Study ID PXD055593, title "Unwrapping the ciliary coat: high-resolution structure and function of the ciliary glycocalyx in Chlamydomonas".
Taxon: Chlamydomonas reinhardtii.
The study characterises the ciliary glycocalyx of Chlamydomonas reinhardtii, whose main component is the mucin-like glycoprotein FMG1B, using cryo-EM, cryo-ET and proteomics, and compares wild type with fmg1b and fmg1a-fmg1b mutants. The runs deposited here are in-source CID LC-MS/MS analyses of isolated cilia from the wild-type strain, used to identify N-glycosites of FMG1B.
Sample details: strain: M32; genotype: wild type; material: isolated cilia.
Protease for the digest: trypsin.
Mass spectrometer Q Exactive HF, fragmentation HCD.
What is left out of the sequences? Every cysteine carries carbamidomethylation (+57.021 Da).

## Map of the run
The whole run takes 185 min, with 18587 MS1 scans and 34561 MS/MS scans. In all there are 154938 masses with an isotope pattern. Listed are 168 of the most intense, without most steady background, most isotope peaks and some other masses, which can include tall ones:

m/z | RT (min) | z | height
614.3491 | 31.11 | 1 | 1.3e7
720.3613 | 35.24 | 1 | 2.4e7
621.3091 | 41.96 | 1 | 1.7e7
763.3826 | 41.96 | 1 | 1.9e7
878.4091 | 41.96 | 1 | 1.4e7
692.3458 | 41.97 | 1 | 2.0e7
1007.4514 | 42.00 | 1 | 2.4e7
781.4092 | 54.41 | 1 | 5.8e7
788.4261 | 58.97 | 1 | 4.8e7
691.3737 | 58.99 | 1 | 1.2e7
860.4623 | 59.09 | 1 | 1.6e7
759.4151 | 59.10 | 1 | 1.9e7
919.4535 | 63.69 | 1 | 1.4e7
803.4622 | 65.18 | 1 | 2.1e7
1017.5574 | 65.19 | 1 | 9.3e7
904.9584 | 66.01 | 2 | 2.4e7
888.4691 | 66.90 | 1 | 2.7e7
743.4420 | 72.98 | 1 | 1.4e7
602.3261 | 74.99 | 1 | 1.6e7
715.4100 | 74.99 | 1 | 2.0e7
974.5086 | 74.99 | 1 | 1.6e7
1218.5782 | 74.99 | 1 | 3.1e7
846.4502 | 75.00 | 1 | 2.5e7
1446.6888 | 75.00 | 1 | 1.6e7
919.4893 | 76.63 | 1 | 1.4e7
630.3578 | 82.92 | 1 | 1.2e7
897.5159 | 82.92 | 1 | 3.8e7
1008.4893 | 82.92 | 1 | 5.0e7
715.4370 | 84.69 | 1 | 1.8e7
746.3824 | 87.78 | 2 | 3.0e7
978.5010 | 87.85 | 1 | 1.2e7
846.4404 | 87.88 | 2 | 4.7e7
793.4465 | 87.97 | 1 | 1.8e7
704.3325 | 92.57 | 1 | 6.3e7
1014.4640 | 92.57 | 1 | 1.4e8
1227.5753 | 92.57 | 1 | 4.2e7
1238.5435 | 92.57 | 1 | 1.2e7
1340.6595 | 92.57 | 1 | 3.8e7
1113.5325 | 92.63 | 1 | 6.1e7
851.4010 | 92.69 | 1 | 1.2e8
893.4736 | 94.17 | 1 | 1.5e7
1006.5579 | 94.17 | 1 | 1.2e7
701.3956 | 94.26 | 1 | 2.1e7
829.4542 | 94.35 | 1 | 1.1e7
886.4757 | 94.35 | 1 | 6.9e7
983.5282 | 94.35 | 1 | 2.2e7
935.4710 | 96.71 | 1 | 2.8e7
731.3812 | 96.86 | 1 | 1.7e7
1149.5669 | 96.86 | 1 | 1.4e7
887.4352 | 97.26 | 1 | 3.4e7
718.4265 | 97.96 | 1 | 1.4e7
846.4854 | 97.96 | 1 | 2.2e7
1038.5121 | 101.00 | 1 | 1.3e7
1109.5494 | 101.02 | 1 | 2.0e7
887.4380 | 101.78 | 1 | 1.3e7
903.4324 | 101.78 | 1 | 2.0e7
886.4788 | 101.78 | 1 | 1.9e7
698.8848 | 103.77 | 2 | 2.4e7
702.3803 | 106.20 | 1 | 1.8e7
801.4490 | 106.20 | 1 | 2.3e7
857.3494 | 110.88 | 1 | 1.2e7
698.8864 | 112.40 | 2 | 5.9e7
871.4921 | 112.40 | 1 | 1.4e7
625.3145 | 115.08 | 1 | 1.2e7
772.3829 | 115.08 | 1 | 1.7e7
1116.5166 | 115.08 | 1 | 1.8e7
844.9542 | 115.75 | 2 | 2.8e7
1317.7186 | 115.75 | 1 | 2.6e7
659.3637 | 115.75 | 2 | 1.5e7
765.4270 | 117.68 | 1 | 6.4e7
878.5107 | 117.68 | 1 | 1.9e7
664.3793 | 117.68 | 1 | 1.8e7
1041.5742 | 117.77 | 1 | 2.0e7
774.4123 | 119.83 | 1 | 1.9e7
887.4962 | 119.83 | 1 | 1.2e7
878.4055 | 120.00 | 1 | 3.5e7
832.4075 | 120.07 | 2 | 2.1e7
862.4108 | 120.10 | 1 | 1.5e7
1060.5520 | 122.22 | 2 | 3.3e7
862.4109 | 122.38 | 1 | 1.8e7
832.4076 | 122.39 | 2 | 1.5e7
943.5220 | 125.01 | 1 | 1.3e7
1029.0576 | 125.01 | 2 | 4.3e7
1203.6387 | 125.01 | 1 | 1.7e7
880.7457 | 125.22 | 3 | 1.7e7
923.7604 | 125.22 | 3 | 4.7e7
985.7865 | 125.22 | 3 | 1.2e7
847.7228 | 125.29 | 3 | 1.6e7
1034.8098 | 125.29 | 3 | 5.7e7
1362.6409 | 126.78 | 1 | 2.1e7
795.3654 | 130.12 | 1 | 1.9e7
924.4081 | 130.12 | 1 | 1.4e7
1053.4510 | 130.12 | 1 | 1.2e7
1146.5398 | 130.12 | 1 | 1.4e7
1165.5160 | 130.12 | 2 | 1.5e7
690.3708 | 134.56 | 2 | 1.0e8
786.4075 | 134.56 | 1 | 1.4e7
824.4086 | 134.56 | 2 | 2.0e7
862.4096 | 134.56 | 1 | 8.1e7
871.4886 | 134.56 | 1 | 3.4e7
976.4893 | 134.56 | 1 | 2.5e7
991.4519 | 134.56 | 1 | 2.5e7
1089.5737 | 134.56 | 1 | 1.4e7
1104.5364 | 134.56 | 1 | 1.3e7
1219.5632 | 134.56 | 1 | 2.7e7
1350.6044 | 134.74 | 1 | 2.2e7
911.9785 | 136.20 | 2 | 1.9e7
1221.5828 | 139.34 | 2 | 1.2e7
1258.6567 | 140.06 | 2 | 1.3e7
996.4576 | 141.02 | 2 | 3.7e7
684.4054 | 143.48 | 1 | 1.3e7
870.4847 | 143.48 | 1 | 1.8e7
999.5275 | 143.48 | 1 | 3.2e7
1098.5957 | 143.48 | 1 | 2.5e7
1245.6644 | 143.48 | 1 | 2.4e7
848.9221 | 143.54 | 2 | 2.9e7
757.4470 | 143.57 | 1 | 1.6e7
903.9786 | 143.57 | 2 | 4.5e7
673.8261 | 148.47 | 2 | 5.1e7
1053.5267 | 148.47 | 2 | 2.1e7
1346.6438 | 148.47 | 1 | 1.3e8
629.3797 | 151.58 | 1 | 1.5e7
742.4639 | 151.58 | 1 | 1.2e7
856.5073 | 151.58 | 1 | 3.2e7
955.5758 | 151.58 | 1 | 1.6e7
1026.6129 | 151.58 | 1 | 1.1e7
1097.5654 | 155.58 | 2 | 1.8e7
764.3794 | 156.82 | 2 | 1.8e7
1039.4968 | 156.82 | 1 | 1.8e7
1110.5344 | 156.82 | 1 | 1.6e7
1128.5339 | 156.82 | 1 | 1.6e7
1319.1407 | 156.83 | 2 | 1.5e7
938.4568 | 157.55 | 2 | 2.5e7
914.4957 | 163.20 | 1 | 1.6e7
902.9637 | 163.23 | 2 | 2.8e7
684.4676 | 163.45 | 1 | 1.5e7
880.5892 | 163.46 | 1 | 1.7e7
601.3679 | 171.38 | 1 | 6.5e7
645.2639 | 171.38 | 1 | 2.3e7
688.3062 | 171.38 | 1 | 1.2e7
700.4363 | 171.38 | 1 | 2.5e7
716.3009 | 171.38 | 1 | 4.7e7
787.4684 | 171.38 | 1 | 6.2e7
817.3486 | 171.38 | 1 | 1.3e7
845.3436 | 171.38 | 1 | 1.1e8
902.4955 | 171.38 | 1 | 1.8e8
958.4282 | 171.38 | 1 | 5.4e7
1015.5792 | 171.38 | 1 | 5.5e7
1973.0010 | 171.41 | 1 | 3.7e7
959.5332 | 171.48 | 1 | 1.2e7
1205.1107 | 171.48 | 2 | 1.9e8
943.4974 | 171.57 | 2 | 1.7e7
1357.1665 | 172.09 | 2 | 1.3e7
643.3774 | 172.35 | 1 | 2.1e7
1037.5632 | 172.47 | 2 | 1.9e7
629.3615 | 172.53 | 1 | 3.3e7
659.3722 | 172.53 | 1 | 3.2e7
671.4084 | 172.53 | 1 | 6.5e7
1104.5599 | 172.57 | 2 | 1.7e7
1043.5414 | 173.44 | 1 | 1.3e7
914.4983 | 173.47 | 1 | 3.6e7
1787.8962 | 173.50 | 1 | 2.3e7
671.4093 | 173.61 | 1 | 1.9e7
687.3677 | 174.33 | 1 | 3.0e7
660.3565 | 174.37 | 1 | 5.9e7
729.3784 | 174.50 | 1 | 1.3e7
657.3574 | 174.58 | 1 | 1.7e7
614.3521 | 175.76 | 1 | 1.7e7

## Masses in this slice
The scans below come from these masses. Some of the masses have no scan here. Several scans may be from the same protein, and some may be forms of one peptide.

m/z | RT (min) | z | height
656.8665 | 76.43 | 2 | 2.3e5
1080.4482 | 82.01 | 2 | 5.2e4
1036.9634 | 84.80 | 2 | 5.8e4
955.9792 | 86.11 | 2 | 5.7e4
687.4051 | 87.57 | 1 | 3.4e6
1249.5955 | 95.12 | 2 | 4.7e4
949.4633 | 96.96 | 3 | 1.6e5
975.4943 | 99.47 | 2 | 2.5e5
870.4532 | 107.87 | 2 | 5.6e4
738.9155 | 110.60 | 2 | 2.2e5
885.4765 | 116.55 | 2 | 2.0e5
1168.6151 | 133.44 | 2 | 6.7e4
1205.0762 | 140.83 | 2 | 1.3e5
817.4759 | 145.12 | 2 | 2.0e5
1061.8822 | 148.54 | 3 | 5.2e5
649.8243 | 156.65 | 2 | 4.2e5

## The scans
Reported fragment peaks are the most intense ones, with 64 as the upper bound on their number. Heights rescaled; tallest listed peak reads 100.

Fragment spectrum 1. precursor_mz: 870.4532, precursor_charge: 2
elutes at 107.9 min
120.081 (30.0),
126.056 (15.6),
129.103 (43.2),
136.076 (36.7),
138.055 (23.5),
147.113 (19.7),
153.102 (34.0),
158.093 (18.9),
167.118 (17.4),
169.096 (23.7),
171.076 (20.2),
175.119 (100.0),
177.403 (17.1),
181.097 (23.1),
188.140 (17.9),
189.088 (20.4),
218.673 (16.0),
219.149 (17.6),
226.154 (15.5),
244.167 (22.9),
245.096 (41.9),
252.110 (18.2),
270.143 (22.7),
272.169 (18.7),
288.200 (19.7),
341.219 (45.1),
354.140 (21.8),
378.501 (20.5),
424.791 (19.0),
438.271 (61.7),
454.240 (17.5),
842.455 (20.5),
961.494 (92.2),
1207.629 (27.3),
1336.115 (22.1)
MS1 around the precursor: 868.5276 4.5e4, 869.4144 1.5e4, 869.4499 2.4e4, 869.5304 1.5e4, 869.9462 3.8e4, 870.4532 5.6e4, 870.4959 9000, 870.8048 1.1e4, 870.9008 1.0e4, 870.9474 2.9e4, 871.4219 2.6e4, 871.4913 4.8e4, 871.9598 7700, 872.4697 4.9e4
First choice: STISNPAINDAFAPPPK
Assignment confidence: strong
Source protein: Uncharacterized protein (CHLRE_03g199871v5, A0A2K3DZJ7)
Peak identities: {"147.113": "y1 +K", "244.167": "y2 +P", "341.219": "y3 +P", "438.271": "y4 +P", "842.455": "y8", "189.088": "b2 +ST", "129.103": "y1-H2O", "226.154": "y2-H2O", "171.076": "b2-H2O", "120.081": "F immonium"}

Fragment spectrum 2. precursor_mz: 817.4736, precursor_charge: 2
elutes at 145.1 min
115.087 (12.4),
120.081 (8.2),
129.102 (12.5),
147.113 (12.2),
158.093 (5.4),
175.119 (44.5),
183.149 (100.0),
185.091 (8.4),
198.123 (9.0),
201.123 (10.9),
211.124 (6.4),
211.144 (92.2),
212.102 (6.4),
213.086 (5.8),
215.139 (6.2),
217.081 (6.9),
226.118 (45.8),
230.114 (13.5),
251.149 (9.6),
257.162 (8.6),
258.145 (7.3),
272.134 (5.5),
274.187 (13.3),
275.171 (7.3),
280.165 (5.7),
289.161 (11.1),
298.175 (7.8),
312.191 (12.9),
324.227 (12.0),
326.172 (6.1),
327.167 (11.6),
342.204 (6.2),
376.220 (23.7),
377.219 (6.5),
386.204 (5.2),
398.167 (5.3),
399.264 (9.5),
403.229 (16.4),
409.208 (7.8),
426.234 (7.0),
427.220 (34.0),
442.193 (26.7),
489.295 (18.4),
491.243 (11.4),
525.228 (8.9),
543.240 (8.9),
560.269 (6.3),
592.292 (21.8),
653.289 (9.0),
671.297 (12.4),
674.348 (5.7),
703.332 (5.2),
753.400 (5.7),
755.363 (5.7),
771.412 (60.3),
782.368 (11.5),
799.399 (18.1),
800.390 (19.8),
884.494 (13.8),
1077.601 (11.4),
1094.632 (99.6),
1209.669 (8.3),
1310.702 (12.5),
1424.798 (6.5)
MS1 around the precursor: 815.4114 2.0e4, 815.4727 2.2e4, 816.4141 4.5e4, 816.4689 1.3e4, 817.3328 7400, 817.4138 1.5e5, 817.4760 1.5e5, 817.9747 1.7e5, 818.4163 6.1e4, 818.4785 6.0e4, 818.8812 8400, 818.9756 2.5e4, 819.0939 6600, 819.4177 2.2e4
First choice: LPLTDPLLPSIQGNR
Assignment confidence: very strong
Source protein: Uncharacterized protein (CHLRE_11g467950v5, A0A2K3D829)
Peak identities: {"175.119": "y1 +R", "289.161": "y2 +N", "674.348": "y6", "771.412": "y7 +P", "386.204": "y7++", "884.494": "y8 +L", "1094.632": "y10 +PL", "1209.669": "y11 +D", "1310.702": "y12 +T", "211.144": "b2 +LP", "324.227": "b3 +L", "158.093": "y1-NH3", "272.134": "y2-NH3", "753.400": "y7-H2O", "1077.601": "y10-NH3", "183.149": "a2", "185.091": "internal-PS", "201.123": "internal-SI", "213.086": "internal-DP", "215.139": "internal-LT", "217.081": "internal-TD", "280.165": "internal-LPS-H2O", "298.175": "internal-LPS", "312.191": "internal-PLT", "326.172": "internal-DPL", "426.234": "internal-PSIQ", "427.220": "internal-PLTD"}

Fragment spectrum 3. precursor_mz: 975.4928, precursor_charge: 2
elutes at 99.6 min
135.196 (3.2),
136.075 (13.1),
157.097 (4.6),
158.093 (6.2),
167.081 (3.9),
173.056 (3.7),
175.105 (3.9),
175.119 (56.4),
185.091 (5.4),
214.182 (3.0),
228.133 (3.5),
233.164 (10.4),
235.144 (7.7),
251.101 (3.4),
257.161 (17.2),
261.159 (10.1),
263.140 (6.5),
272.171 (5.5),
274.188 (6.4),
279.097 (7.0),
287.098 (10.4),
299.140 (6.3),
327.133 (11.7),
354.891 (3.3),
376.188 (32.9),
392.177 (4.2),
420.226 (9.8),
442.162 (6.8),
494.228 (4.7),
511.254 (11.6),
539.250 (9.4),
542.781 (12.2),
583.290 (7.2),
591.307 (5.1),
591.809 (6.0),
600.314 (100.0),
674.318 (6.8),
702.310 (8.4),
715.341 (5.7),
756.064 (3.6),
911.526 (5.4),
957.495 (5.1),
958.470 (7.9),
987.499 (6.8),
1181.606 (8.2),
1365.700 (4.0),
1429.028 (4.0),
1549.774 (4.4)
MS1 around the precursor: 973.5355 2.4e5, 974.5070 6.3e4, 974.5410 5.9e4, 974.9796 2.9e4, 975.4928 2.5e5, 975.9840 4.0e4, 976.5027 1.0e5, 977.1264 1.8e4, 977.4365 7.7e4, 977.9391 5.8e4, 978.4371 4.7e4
First choice: DGNLPSPSPPPGQAPSAFGR picked at isotope +1
Assignment confidence: strong
Source protein: Uncharacterized protein (CHLRE_07g313900v5, A0A2K3DII5)
Peak identities: {"175.119": "y1 +R", "987.499": "y10", "542.781": "y11++ +P", "1181.606": "y12 +P", "591.307": "y12++", "1365.700": "y14 +PS", "1549.774": "y16 +PS", "173.056": "b2 +DG", "287.098": "b3 +N", "158.093": "y1-NH3", "591.809": "y12++ iso1"}

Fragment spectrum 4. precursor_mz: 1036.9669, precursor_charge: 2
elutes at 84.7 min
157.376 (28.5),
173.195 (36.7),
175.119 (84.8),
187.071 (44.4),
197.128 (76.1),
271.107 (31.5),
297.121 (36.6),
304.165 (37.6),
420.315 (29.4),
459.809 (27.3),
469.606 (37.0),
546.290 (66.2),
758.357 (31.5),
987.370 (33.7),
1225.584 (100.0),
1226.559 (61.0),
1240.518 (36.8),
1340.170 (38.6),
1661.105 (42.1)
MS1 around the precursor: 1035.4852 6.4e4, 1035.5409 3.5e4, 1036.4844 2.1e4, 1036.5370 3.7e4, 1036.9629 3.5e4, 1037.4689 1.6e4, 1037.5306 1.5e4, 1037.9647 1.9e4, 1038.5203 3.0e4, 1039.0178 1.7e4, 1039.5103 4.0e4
First choice: DASFAGGAGNPPSGEPDIEER
Assignment confidence: strong
Source protein: Uncharacterized protein (CHLRE_03g156700v5, A0A2K3DW27)
Peak identities: {"175.119": "y1 +R", "304.165": "y2 +E", "546.290": "y4 +IE", "758.357": "y6 +PD", "1225.584": "y11", "187.071": "b2 +DA"}

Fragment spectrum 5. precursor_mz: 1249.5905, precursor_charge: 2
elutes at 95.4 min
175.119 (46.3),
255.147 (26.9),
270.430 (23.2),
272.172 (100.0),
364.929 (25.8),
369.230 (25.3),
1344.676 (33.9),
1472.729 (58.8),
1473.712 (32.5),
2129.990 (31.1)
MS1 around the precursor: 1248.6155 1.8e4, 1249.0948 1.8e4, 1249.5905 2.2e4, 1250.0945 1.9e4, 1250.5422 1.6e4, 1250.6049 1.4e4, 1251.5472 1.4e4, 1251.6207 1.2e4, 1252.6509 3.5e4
First choice: TEWATNAGGHGAGSLSAANLTEEPR picked at isotope +1
Assignment confidence: weak
Other possibilities: TEWATN(deam)AGGHGAGSLSAANLTEEPR, very weak
Source protein: Uncharacterized protein (CHLRE_02g091900v5, A0A2K3E1D8), if the peptide is right
Peak identities (top candidate): {"175.119": "y1 +R", "272.172": "y2 +P", "1344.676": "y13", "1472.729": "y15 +GA", "255.147": "y2-NH3"}

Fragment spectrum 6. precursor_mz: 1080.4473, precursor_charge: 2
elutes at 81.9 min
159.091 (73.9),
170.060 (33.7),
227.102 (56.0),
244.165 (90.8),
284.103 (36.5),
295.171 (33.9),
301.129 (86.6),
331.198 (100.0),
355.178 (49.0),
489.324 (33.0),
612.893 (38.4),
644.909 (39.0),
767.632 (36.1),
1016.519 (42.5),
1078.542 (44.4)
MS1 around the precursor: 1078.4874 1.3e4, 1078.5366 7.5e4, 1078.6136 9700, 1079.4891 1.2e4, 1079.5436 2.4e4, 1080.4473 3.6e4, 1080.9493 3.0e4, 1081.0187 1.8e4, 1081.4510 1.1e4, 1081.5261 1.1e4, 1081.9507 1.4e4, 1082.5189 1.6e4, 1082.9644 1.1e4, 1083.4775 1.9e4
First choice: WGGVEDGDDEDEEPEAVSPK
Assignment confidence: weak
Source protein: Uncharacterized protein (CHLRE_07g313900v5, A0A2K3DII5), if the peptide is right
Peak identities: {"244.165": "y2 +PK", "331.198": "y3 +S", "301.129": "b3 +WGG", "227.102": "internal-EP", "159.091": "W immonium"}

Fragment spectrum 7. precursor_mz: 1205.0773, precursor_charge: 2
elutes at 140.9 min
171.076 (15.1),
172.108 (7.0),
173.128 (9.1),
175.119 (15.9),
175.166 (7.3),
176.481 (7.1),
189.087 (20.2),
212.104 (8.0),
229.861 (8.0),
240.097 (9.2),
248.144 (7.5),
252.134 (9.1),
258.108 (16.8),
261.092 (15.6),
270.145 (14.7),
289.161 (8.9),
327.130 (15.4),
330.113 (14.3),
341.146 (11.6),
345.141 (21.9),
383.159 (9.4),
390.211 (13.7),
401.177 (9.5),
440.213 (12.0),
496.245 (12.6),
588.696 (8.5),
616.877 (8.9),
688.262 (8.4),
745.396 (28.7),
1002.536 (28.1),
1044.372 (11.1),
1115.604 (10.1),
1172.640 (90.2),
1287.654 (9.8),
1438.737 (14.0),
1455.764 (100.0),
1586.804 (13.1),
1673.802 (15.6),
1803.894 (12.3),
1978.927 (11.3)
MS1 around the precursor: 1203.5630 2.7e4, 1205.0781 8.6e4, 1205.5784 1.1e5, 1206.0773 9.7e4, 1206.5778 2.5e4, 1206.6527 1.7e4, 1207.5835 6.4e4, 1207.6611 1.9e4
First choice: STSSLMESMPADGISGIGGLGATGGR
Assignment confidence: strong
Source protein: Uncharacterized protein (CHLRE_11g467950v5, A0A2K3D829)
Peak identities: {"175.119": "y1 +R", "289.161": "y3 +GG", "390.211": "y4 +T", "745.396": "y9", "1002.536": "y12 +SGI", "1115.604": "y13 +I", "1172.640": "y14 +G", "1287.654": "y15 +D", "1455.764": "y17 +PA", "1586.804": "y18 +M", "1673.802": "y19 +S", "189.087": "b2 +ST", "1438.737": "y17-NH3", "171.076": "b2-H2O", "258.108": "b3-H2O", "345.141": "b4-H2O", "261.092": "internal-ME", "341.146": "internal-PADG"}

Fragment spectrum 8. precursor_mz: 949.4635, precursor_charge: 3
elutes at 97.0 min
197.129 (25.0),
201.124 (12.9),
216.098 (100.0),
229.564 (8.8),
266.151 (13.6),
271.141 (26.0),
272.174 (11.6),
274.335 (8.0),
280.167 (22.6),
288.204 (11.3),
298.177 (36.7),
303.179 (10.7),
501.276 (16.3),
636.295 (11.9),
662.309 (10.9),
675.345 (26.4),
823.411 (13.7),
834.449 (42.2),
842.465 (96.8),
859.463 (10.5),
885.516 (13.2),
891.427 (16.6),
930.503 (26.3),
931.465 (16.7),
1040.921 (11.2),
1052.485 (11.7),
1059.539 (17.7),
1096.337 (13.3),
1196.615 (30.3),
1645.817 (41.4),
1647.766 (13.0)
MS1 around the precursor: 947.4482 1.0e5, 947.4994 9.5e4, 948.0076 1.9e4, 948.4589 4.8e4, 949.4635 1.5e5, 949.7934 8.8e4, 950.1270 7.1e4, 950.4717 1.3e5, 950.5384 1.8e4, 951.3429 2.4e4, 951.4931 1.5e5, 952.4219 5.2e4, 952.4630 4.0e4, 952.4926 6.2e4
First choice: SAGMPVTVGNTWPSHQHEAALSSPTAGR
Assignment confidence: strong
Source protein: Uncharacterized protein (CHLRE_02g091900v5, A0A2K3E1D8)
Peak identities: {"303.179": "y3 +AGR", "501.276": "y5 +PT", "675.345": "y7 +SS", "859.463": "y9 +AL", "930.503": "y10 +A", "1059.539": "y11 +E", "1196.615": "y12 +H", "1645.817": "y16", "823.411": "y16++", "1052.485": "y20++", "216.098": "b3 +SAG", "197.129": "internal-PV", "201.124": "internal-VT", "271.141": "internal-VGN", "280.167": "internal-PVT-H2O", "298.177": "internal-PVT"}

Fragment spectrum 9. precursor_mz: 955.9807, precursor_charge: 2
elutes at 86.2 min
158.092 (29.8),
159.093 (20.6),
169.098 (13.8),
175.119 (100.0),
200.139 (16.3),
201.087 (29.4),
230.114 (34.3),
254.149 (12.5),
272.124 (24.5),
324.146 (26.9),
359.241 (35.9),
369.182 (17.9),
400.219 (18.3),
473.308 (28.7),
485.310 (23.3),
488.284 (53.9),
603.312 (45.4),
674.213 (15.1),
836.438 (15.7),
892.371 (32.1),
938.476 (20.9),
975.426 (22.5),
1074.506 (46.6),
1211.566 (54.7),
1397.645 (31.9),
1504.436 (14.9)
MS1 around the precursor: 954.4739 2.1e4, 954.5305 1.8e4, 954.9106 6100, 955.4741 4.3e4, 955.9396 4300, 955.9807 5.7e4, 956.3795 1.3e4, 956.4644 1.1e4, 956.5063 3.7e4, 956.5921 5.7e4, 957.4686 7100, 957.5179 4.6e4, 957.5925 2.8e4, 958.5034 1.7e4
First choice: KAEALWHVQEDDEALR picked at isotope +1
Assignment confidence: very strong
Source protein: Uncharacterized protein (CHLRE_11g467950v5, A0A2K3D829)
Peak identities: {"175.119": "y1 +R", "359.241": "y3 +AL", "488.284": "y4 +E", "603.312": "y5 +D", "1074.506": "y9", "1211.566": "y10 +H", "1397.645": "y11 +W", "200.139": "b2 +KA", "400.219": "b4 +EA", "836.438": "b7 +LWH", "158.092": "y1-NH3", "201.087": "internal-AE", "272.124": "internal-AEA", "324.146": "internal-WH", "159.093": "W immonium"}

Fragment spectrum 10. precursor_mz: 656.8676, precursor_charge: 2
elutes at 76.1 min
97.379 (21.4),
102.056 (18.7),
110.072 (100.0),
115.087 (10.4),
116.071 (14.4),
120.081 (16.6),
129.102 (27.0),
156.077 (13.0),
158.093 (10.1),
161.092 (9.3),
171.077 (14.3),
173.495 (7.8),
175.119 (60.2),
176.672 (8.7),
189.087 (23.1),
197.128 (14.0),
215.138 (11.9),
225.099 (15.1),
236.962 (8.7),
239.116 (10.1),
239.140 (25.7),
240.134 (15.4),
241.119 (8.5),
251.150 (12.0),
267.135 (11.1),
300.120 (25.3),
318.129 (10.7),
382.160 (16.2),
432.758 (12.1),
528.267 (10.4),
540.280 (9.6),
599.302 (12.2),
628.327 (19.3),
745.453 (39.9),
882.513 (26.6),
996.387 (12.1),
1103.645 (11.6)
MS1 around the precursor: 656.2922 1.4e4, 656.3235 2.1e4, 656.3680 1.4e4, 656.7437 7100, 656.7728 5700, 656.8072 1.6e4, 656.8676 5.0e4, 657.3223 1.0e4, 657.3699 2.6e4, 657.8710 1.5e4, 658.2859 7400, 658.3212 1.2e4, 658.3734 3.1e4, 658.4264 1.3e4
First choice: TSELHSSLLVAR
Assignment confidence: strong
Source protein: Uncharacterized protein (CHLRE_02g091900v5, A0A2K3E1D8)
Peak identities: {"175.119": "y1 +R", "745.453": "y7", "882.513": "y8 +H", "189.087": "b2 +TS", "318.129": "b3 +E", "158.093": "y1-NH3", "432.758": "y8-H2O++", "171.077": "b2-H2O", "300.120": "b3-H2O", "161.092": "a2", "225.099": "internal-HS", "251.150": "internal-LH", "102.056": "E immonium", "110.072": "H immonium"}

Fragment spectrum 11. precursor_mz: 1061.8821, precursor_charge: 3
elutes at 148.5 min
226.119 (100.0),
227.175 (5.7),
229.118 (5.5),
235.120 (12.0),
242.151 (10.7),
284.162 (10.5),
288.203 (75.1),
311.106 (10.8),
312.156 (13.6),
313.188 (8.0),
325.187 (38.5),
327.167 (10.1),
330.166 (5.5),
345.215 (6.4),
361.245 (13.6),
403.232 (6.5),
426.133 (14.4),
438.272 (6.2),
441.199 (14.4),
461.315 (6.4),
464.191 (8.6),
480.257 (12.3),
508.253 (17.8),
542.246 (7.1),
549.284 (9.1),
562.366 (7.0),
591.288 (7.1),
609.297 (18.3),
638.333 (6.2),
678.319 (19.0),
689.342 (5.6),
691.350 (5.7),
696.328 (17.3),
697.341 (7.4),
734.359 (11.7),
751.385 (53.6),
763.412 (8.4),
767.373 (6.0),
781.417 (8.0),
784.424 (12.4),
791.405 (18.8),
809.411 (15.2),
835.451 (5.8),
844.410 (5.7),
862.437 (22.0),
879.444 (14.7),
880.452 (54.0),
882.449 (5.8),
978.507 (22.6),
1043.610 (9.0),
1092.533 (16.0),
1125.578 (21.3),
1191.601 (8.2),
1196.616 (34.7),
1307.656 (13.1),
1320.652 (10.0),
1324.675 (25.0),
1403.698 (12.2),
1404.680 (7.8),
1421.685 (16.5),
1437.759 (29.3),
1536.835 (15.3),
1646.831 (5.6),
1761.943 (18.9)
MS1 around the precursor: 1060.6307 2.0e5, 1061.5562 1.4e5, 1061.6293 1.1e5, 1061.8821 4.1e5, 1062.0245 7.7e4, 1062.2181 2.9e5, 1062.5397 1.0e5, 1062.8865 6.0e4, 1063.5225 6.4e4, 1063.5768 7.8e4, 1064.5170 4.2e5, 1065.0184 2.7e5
First choice: IEAGHTSIAPDVETPQVLQAFVQPHNDLR picked at isotope +1
Assignment confidence: very strong
Source protein: Uncharacterized protein (CHLRE_02g091900v5, A0A2K3E1D8)
Peak identities: {"288.203": "y2 +LR", "403.232": "y3 +D", "751.385": "y6 +PHN", "879.444": "y7 +Q", "978.507": "y8 +V", "1125.578": "y9 +F", "1196.616": "y10 +A", "1324.675": "y11 +Q", "1437.759": "y12 +L", "1536.835": "y13 +V", "1761.943": "y15 +PQ", "508.253": "b5", "609.297": "b6 +T", "696.328": "b7 +S", "809.411": "b8 +I", "880.452": "b9 +A", "1092.533": "b11 +PD", "1191.601": "b12 +V", "1320.652": "b13 +E", "1421.685": "b14 +T", "734.359": "y6-NH3", "1307.656": "y11-NH3", "591.288": "b6-H2O", "678.319": "b7-H2O", "791.405": "b8-H2O", "862.437": "b9-H2O", "480.257": "b10-H2O++", "781.417": "a8", "226.119": "internal-PQ", "229.118": "internal-VE", "235.120": "internal-PH", "242.151": "internal-LQ", "312.156": "internal-PDV", "313.188": "internal-LQA", "325.187": "internal-PQV", "327.167": "internal-TPQ", "330.166": "internal-VET", "438.272": "internal-PQVL", "441.199": "internal-PDVE", "464.191": "internal-PHND", "542.246": "internal-PDVET"}

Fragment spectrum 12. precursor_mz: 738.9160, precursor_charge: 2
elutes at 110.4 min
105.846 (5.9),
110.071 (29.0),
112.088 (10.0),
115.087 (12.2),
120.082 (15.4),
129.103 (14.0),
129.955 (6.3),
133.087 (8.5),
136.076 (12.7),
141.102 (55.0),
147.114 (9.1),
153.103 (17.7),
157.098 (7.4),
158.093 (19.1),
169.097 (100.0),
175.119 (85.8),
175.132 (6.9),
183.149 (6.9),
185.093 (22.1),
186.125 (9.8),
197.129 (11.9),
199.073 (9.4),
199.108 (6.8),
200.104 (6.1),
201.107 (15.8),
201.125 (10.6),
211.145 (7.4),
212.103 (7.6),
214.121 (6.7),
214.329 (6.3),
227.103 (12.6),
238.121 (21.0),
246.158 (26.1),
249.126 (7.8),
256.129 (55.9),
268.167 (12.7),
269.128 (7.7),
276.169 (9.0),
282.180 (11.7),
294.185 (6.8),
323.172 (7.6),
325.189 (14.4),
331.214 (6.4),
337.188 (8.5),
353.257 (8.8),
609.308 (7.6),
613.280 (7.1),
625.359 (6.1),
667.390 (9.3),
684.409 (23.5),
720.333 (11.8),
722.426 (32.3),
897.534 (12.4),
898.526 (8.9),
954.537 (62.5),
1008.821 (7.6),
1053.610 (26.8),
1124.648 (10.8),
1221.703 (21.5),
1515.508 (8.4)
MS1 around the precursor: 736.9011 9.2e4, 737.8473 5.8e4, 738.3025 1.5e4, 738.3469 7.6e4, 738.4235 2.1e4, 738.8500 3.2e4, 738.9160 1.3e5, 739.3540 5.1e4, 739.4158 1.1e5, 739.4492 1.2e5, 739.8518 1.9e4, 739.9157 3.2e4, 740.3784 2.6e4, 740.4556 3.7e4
First choice: PASPAVGGGVPALVER
Assignment confidence: strong
Source protein: Uncharacterized protein (CHLRE_02g091900v5, A0A2K3E1D8)
Peak identities: {"175.119": "y1 +R", "684.409": "y6", "954.537": "y10", "1053.610": "y11 +V", "1124.648": "y12 +A", "1221.703": "y13 +P", "169.097": "b2 +PA", "256.129": "b3 +S", "158.093": "y1-NH3", "667.390": "y6-NH3", "238.121": "b3-H2O", "141.102": "a2", "129.103": "internal-VG-CO", "157.098": "internal-VG", "185.093": "internal-SP", "197.129": "internal-VP", "214.121": "internal-VGG", "268.167": "internal-PAV", "282.180": "internal-PAL", "325.189": "internal-PAVG", "112.088": "R-NH3 immonium"}

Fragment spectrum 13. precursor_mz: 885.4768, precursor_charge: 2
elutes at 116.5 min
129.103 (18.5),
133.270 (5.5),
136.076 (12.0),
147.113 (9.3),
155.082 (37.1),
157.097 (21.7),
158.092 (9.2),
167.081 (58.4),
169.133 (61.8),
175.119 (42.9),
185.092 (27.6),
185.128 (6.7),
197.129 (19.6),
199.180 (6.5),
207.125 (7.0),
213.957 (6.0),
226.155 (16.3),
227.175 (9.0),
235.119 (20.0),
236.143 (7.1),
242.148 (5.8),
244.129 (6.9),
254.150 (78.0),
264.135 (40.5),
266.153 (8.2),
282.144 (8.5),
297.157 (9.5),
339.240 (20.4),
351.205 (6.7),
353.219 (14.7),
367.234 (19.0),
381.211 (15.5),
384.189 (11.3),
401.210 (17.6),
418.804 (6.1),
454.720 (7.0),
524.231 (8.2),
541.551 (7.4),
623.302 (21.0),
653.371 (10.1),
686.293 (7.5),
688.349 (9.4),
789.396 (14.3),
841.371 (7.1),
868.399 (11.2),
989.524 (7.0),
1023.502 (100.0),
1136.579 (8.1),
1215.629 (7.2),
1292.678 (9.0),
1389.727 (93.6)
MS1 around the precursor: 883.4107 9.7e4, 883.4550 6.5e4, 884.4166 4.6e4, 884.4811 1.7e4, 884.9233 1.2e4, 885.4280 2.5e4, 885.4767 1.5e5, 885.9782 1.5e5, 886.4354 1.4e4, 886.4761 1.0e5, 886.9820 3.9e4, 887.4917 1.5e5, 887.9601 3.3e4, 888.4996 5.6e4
First choice: PSPVPGVIPHTGMVPER
Assignment confidence: very strong
Source protein: Uncharacterized protein (CHLRE_02g091900v5, A0A2K3E1D8)
Peak identities: {"175.119": "y1 +R", "401.210": "y3 +PE", "688.349": "y6 +GMV", "789.396": "y7 +T", "1023.502": "y9 +PH", "1136.579": "y10 +I", "1292.678": "y12 +GV", "1389.727": "y13 +P", "185.092": "b2 +PS", "282.144": "b3 +P", "381.211": "b4 +V", "158.092": "y1-NH3", "384.189": "y3-NH3", "454.720": "y8-H2O++", "167.081": "b2-H2O", "264.135": "b3-H2O", "157.097": "a2", "254.150": "a3", "353.219": "a4", "155.082": "internal-PG", "169.133": "internal-PV-CO", "197.129": "internal-PV", "207.125": "internal-PH-CO", "235.119": "internal-PH", "367.234": "internal-PGVI", "524.231": "internal-PHTGM"}

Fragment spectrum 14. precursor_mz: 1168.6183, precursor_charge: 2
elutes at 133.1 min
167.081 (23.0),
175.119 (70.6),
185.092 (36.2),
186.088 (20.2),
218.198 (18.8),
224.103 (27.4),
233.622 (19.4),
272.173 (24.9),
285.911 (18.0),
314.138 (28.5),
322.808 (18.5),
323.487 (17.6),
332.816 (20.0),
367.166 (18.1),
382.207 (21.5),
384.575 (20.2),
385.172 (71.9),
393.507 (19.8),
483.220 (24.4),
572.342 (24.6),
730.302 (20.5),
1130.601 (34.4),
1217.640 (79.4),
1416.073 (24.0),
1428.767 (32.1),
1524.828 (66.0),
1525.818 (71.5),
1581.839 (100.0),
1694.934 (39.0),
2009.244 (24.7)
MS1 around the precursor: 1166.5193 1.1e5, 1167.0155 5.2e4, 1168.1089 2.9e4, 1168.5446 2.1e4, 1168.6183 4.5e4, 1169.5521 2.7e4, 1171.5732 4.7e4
First choice: GGAAPSEALGPPISGPPASALQAYR picked at isotope +1
Assignment confidence: strong
Source protein: Uncharacterized protein (CHLRE_03g156700v5, A0A2K3DW27)
Peak identities: {"175.119": "y1 +R", "1130.601": "y11", "1217.640": "y12 +S", "1524.828": "y15 +PPI", "1581.839": "y16 +G", "1694.934": "y17 +L", "186.088": "b3 +GGA", "314.138": "internal-PSE", "385.172": "internal-APSE"}

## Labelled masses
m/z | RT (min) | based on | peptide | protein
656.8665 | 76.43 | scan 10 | TSELHSSLLVAR | Uncharacterized protein (A0A2K3E1D8)
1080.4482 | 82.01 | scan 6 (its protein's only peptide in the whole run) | WGGVEDGDDEDEEPEAVSPK (uncertain) | Uncharacterized protein (A0A2K3DII5), if the peptide is right (rests on one peptide)
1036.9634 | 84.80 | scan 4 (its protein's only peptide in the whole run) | DASFAGGAGNPPSGEPDIEER | Uncharacterized protein (A0A2K3DW27) (rests on one peptide)
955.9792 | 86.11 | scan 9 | KAEALWHVQEDDEALR picked at isotope +1 | Uncharacterized protein (A0A2K3D829)
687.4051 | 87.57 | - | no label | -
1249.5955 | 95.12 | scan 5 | TEWATNAGGHGAGSLSAANLTEEPR picked at isotope +1 (only a guess) | Uncharacterized protein (A0A2K3E1D8), if the peptide is right
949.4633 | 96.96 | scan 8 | SAGMPVTVGNTWPSHQHEAALSSPTAGR | Uncharacterized protein (A0A2K3E1D8)
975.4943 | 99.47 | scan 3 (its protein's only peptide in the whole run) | DGNLPSPSPPPGQAPSAFGR picked at isotope +1 | Uncharacterized protein (A0A2K3DII5) (rests on one peptide)
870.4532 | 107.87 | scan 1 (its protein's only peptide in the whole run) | STISNPAINDAFAPPPK | Uncharacterized protein (A0A2K3DZJ7) (rests on one peptide)
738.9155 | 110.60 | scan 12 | PASPAVGGGVPALVER | Uncharacterized protein (A0A2K3E1D8)
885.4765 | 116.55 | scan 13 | PSPVPGVIPHTGMVPER | Uncharacterized protein (A0A2K3E1D8)
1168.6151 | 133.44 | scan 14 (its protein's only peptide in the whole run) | GGAAPSEALGPPISGPPASALQAYR picked at isotope +1 | Uncharacterized protein (A0A2K3DW27) (rests on one peptide)
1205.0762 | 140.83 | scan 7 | STSSLMESMPADGISGIGGLGATGGR | Uncharacterized protein (A0A2K3D829)
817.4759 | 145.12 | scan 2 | LPLTDPLLPSIQGNR | Uncharacterized protein (A0A2K3D829)
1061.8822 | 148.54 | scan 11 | IEAGHTSIAPDVETPQVLQAFVQPHNDLR picked at isotope +1 | Uncharacterized protein (A0A2K3E1D8)
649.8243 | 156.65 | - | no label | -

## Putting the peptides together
- Scans 2, 7 and 9: 3 peptides of Uncharacterized protein (CHLRE_11g467950v5, A0A2K3D829). These scans cover residues 283-298, 458-472 and 497-522 of its 737 residues.
- Scans 4 and 14: 2 peptides of Uncharacterized protein (CHLRE_03g156700v5, A0A2K3DW27). These scans cover residues 133-157 and 382-402 of its 1755 residues.
- Scans 8, 10, 11, 12 and 13: 5 peptides of Uncharacterized protein (CHLRE_02g091900v5, A0A2K3E1D8). These scans cover residues 113-141, 467-494, 576-591, 624-640 and 723-734 of its 1109 residues. Scan 5 may belong here too.